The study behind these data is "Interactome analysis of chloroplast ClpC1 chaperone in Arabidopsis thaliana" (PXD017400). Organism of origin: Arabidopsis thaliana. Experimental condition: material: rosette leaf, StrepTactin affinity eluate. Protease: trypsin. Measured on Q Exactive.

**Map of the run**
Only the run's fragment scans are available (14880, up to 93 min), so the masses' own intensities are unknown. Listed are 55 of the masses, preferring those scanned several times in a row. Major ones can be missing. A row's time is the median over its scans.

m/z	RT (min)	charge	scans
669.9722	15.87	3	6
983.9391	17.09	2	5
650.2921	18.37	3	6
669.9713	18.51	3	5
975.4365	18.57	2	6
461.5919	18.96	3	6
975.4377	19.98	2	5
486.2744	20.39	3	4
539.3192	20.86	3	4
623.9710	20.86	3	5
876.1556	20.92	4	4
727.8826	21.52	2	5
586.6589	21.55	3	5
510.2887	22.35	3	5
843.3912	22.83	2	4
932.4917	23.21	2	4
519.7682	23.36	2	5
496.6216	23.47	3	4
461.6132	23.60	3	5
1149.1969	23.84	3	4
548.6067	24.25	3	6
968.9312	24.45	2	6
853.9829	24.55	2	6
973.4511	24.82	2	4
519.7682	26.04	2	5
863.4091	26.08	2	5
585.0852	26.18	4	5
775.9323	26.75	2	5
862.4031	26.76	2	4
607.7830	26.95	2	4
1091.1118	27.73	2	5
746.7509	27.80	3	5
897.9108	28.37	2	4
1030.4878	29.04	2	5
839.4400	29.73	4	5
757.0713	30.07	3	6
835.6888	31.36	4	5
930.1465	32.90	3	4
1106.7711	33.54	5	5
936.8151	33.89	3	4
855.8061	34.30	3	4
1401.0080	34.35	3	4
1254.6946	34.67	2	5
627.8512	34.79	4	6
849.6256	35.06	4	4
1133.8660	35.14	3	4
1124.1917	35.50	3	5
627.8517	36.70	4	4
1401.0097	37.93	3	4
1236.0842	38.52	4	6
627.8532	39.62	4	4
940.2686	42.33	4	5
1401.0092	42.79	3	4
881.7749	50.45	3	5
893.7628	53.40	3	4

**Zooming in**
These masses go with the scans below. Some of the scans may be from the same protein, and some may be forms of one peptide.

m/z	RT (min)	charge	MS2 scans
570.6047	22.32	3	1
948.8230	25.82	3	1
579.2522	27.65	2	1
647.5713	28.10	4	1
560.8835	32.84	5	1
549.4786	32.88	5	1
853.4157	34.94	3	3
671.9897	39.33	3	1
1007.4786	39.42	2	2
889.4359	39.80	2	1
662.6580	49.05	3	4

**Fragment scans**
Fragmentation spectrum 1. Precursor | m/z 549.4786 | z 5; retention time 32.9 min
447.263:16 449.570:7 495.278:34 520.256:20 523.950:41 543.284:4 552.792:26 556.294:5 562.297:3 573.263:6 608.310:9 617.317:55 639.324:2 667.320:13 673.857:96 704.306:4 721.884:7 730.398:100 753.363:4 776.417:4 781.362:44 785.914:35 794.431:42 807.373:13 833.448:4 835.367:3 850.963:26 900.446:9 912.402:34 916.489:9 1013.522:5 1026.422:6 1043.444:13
Fragment ions: 447.26 = y4; 449.57 = y12 3+; 495.28 = y9 2+; 520.26 = b5; 552.79 = y10 2+; 562.30 = y5; 573.26 = internal PDVFN; 608.31 = y11-H2O 2+; 617.32 = y11 2+; 639.32 = a6; 667.32 = b6; 673.86 = y12 2+; 704.31 = internal PDVFNM; 721.88 = y13-NH3 2+; 730.40 = y13 2+; 776.42 = y7; 781.36 = b7; 785.91 = y14-NH3 2+; 794.43 = y14 2+; 850.96 = y15 2+; 912.40 = b8; 916.49 = y16 2+; 1026.42 = b9-NH3; 1043.44 = b9
Proposed peptides: {"AHPDVFNMMLQILEDGRLTDSKGR": "99%"}
Protein: Chaperone protein ClpC1, chloroplastic (CLPC1, Q9FI56) (or a close relative)

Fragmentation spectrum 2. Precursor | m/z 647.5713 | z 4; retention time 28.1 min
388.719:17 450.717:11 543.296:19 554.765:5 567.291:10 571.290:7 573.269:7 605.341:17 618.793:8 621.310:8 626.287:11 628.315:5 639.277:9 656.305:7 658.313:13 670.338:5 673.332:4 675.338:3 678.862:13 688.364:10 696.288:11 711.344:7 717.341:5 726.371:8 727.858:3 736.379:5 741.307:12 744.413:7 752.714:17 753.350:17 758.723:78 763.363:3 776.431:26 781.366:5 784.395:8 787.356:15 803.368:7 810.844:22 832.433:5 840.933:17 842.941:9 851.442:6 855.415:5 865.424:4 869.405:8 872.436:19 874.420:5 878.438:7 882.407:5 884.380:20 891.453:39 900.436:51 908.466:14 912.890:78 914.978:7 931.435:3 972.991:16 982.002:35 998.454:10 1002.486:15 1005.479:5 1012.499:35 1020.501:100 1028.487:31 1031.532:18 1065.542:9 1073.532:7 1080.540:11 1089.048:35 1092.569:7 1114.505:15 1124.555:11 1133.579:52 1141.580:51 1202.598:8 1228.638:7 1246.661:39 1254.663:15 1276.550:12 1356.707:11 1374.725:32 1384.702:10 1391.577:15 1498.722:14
Fragment ions: 388.72 = y7 2+; 567.29 = y10 2+; 571.29 = y19 4+; 573.27 = internal PDVFN; 678.86 = y12-H2O 2+; 727.86 = b12 2+; 744.41 = y13 2+; 763.36 = b7-H2O; 776.43 = y7; 781.37 = b7; 784.40 = b13 2+; 874.42 = y8-NH3; 891.45 = y8; 1002.49 = y9-H2O; 1020.50 = y9; 1133.58 = y10; 1141.58 = y19 2+; 1228.64 = y11-H2O; 1246.66 = y11; 1356.71 = y12-H2O; 1374.73 = y12
Proposed peptides: {"AHPDVFNM[Carbamidomethyl]MLQILEDGRLTDSK": "25%", "AHPDVFNMM[Carbamidomethyl]LQILEDGRLTDSK": "15%"}
Protein: Chaperone protein ClpC1, chloroplastic (CLPC1, Q9FI56) (or a close relative), if the peptide is right

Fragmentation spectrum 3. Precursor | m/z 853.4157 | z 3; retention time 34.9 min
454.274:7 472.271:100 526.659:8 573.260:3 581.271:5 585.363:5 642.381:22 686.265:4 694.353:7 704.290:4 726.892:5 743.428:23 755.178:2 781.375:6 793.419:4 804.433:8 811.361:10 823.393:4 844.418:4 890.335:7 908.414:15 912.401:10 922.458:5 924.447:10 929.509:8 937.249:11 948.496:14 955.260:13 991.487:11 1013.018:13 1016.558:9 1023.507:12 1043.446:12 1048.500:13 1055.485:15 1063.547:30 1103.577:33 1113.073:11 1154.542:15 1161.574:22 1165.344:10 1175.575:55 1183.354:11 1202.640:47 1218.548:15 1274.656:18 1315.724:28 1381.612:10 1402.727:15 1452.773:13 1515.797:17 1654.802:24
Fragment ions: 781.38 = b7; 804.43 = y7; 912.40 = b8; 1043.45 = b9; 1048.50 = y9; 1161.57 = y10; 1175.58 = y20 2+; 1274.66 = y11; 1402.73 = y12; 1515.80 = y13
Proposed peptides: {"AHPDVFNMMLQILEDGRLTDS[Formyl]K": "20%", "AHPDVFNMMLQILEDGRLT[Formyl]DSK": "15%"}
Protein: Chaperone protein ClpC1, chloroplastic (CLPC1, Q9FI56) (or a close relative), if the peptide is right

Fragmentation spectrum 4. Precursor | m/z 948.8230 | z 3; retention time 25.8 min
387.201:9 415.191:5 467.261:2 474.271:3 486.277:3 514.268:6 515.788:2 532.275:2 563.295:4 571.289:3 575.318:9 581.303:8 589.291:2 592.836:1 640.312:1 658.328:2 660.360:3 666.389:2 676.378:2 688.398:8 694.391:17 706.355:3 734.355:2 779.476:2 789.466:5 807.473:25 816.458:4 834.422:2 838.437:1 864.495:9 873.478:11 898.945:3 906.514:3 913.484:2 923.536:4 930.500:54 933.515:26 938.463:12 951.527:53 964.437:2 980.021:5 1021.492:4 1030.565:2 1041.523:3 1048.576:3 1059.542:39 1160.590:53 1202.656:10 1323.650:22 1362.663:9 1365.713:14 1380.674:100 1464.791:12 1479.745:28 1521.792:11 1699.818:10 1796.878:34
Fragment ions: 467.26 = b9-H2O 2+; 474.27 = y4; 514.27 = internal PPGYV; 515.79 = b10-H2O 2+; 563.30 = b5-H2O; 571.29 = internal PPGYVG; 575.32 = y5; 581.30 = b5; 666.39 = a6; 676.38 = b6-H2O; 688.40 = y6; 694.39 = b6; 779.48 = a7; 789.47 = b7-H2O; 807.47 = b7; 816.46 = y7; 834.42 = b16-NH3 2+; 864.50 = b8; 873.48 = y8; 898.95 = y17 2+; 923.54 = a9; 930.50 = y9; 933.52 = b9-H2O; 938.46 = y18-H2O 2+; 951.53 = b9; 1030.57 = b10-H2O; 1041.52 = y10-H2O; 1048.58 = b10; 1059.54 = y10; 1160.59 = y11; 1202.66 = b12; 1323.65 = y12; 1362.66 = y13-H2O; 1365.71 = b13; 1380.67 = y13; 1464.79 = b14; 1479.75 = y14; 1521.79 = b15; 1699.82 = y16; 1796.88 = y17
Proposed peptides: {"HTVSK[Formyl]LIGSPPGYVGYTEGGQLTEAVR": "90%"}
Protein: Chaperone protein ClpC1, chloroplastic (CLPC1, Q9FI56) (or a close relative)

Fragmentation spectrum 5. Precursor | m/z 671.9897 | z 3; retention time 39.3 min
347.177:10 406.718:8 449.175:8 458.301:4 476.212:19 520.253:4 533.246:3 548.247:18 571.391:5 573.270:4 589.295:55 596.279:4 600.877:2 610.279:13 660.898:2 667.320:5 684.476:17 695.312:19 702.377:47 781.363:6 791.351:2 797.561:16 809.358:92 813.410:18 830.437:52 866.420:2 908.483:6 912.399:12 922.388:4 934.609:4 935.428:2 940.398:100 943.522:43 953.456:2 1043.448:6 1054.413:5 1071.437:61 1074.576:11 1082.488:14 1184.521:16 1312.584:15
Fragment ions: 406.72 = y7-H2O 2+; 449.18 = b4; 476.21 = y4; 520.25 = a5; 548.25 = b5; 573.27 = internal PDVFN; 589.30 = y5; 667.32 = a6; 695.31 = b6; 702.38 = y6; 781.36 = a7; 791.35 = b7-H2O; 809.36 = b7; 813.41 = y7-NH3; 830.44 = y7; 912.40 = a8; 922.39 = b8-H2O; 940.40 = b8; 943.52 = y8; 1043.45 = a9; 1054.41 = b9-NH3; 1071.44 = b9; 1184.52 = b10; 1312.58 = b11
Proposed peptides: {"[Formyl]-AHPDVFNMMLQILEDGR": "65%"}
Protein: Chaperone protein ClpC1, chloroplastic (CLPC1, Q9FI56) (or a close relative), if the peptide is right

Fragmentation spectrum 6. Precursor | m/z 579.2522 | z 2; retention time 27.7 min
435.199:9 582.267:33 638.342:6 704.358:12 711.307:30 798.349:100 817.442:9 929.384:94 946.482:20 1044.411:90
Fragment ions: 435.20 = y3; 582.27 = y4; 711.31 = y5; 798.35 = y6; 929.38 = y7; 1044.41 = y8
Proposed peptides: {"LDMSEFMER": "99%"}
Protein: Chaperone protein ClpC1, chloroplastic (CLPC1, Q9FI56) (or a close relative)

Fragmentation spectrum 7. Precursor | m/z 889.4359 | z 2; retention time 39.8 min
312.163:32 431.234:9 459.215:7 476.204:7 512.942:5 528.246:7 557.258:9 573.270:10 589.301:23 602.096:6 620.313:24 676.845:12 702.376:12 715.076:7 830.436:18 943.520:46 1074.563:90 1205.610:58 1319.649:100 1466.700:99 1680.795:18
Fragment ions: 476.20 = y4; 573.27 = b5; 589.30 = y5; 702.38 = y6; 830.44 = y7; 943.52 = y8; 1074.56 = y9; 1205.61 = y10; 1319.65 = y11; 1466.70 = y12; 1680.80 = y14
Proposed peptides: {"PDVFNMMLQILEDGR": "99%"}
Protein: Chaperone protein ClpC1, chloroplastic (CLPC1, Q9FI56) (or a close relative)

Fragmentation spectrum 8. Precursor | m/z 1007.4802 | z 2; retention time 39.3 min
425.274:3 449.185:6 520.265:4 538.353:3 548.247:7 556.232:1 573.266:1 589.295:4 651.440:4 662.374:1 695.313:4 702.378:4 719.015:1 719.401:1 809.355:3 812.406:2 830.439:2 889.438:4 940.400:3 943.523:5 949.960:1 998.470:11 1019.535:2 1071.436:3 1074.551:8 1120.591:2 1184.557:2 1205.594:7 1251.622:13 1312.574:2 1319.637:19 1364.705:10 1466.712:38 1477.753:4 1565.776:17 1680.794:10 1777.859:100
Against scan 7, this peptide measures about 236.09 Da heavier. Recurring here: scan 7's y6, y7, y8, y9, y10, y11, y12 and y14. Shifted by that mass: that scan's b5 to 809.36 (b7 here).
Fragment ions: 449.19 = b4; 548.25 = b5; 573.27 = internal PDVFN; 589.30 = y5; 695.31 = b6; 702.38 = y6; 809.36 = b7; 830.44 = y7; 889.44 = y15 2+; 940.40 = b8; 943.52 = y8; 998.47 = precursor-H2O 2+; 1071.44 = b9; 1074.55 = y9; 1205.59 = y10; 1312.57 = b11; 1319.64 = y11; 1466.71 = y12; 1565.78 = y13; 1680.79 = y14; 1777.86 = y15
Proposed peptides: {"[Formyl]-AHPDVFNMMLQILEDGR": "90%"}
Protein: Chaperone protein ClpC1, chloroplastic (CLPC1, Q9FI56) (or a close relative)

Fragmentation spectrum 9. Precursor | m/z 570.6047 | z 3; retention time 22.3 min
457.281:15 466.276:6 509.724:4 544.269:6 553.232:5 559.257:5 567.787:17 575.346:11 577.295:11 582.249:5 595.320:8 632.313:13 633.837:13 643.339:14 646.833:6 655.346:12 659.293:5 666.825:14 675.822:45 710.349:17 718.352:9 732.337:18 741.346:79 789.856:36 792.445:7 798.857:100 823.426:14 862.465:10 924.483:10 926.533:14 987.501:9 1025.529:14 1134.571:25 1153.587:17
Fragment ions: 567.79 = y9 2+; 632.31 = y10 2+; 666.83 = y11-H2O 2+; 675.82 = y11 2+; 732.34 = y12-H2O 2+; 741.35 = y12 2+; 789.86 = y13-H2O 2+; 798.86 = y13 2+; 987.50 = y8; 1134.57 = y9
Proposed peptides: {"LDMSEFMERHTVSK": "90%"}
Protein: Chaperone protein ClpC1, chloroplastic (CLPC1, Q9FI56) (or a close relative)

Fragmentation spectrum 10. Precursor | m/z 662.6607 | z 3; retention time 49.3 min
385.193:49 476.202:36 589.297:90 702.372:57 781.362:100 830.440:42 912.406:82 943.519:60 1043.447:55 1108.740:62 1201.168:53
Compared with scan 8, the neutral mass is about 27.99 Da lighter. Shared peaks include scan 8's y5, y6, y7 and y8. Moved by the same mass: that scan's b7 to 781.36, b8 to 912.41, b9 to 1043.45.
Fragment ions: 476.20 = y4; 589.30 = y5; 702.37 = y6; 781.36 = b7; 830.44 = y7; 912.41 = b8; 943.52 = y8; 1043.45 = b9
Proposed peptides: {"AHPDVFNMMLQILEDGR": "90%"}
Protein: Chaperone protein ClpC1, chloroplastic (CLPC1, Q9FI56) (or a close relative)

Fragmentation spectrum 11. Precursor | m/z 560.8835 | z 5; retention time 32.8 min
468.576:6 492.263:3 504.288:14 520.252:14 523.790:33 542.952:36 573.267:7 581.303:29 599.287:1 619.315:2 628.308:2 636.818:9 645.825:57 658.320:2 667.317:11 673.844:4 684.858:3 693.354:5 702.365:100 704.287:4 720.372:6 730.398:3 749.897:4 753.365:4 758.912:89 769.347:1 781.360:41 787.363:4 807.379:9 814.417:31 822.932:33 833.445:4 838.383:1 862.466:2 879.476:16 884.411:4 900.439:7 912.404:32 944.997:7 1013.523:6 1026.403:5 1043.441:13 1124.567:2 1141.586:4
Compared with scan 1, this peptide measures about 57.02 Da heavier. Shared peaks include that scan's b5, b6, b7, b8 and b9. Shifted by that mass, divided by the ion's charge: that scan's y4 to 504.29, y5 to 619.32, y7 to 833.45, y9 2+ to 523.79, y10 2+ to 581.30.
Fragment ions: 468.58 = y12 3+; 504.29 = y4; 520.25 = b5; 523.79 = y9 2+; 573.27 = internal PDVFN; 581.30 = y10 2+; 619.32 = y5; 636.82 = y11-H2O 2+; 645.83 = y11 2+; 667.32 = b6; 693.35 = y12-H2O 2+; 702.37 = y12 2+; 720.37 = y6; 749.90 = y13-H2O 2+; 753.37 = a7; 758.91 = y13 2+; 781.36 = b7; 814.42 = y14-NH3 2+; 822.93 = y14 2+; 833.45 = y7; 879.48 = y15 2+; 884.41 = a8; 912.40 = b8; 945.00 = y16 2+; 1026.40 = b9-NH3; 1043.44 = b9
Proposed peptides: {"AHPDVFNMMLQILEDGRLTDSK[Carbamidomethyl]GR": "70%"}
Protein: Chaperone protein ClpC1, chloroplastic (CLPC1, Q9FI56) (or a close relative), if the peptide is right

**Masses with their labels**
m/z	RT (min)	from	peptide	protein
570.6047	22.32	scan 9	LDMSEFMERHTVSK	CLPC1 (or a close relative)
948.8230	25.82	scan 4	HTVSK[Formyl]LIGSPPGYVGYTEGGQLTEAVR	CLPC1 (or a close relative)
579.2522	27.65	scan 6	LDMSEFMER	CLPC1 (or a close relative)
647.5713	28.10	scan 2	AHPDVFNM[Carbamidomethyl]MLQILEDGRLTDSK (only a guess)	CLPC1 (or a close relative), if the peptide is right
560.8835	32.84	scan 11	AHPDVFNMMLQILEDGRLTDSK[Carbamidomethyl]GR (uncertain)	CLPC1 (or a close relative), if the peptide is right
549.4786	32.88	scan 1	AHPDVFNMMLQILEDGRLTDSKGR	CLPC1 (or a close relative)
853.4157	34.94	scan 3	AHPDVFNMMLQILEDGRLTDS[Formyl]K (only a guess)	CLPC1 (or a close relative), if the peptide is right
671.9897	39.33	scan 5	[Formyl]-AHPDVFNMMLQILEDGR (uncertain)	CLPC1 (or a close relative), if the peptide is right
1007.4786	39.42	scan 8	[Formyl]-AHPDVFNMMLQILEDGR	CLPC1 (or a close relative)
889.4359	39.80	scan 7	PDVFNMMLQILEDGR	CLPC1 (or a close relative)
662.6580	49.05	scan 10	AHPDVFNMMLQILEDGR	CLPC1 (or a close relative)

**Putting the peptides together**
- Scans 1, 4, 6, 7, 8, 9 and 10: 6 peptides of Chaperone protein ClpC1, chloroplastic (CLPC1, Q9FI56). These scans cover residues 672-707 and 722-745 of its 929 residues. Each could also come from a close relative. Scans 2, 3, 5 and 11 may belong here too.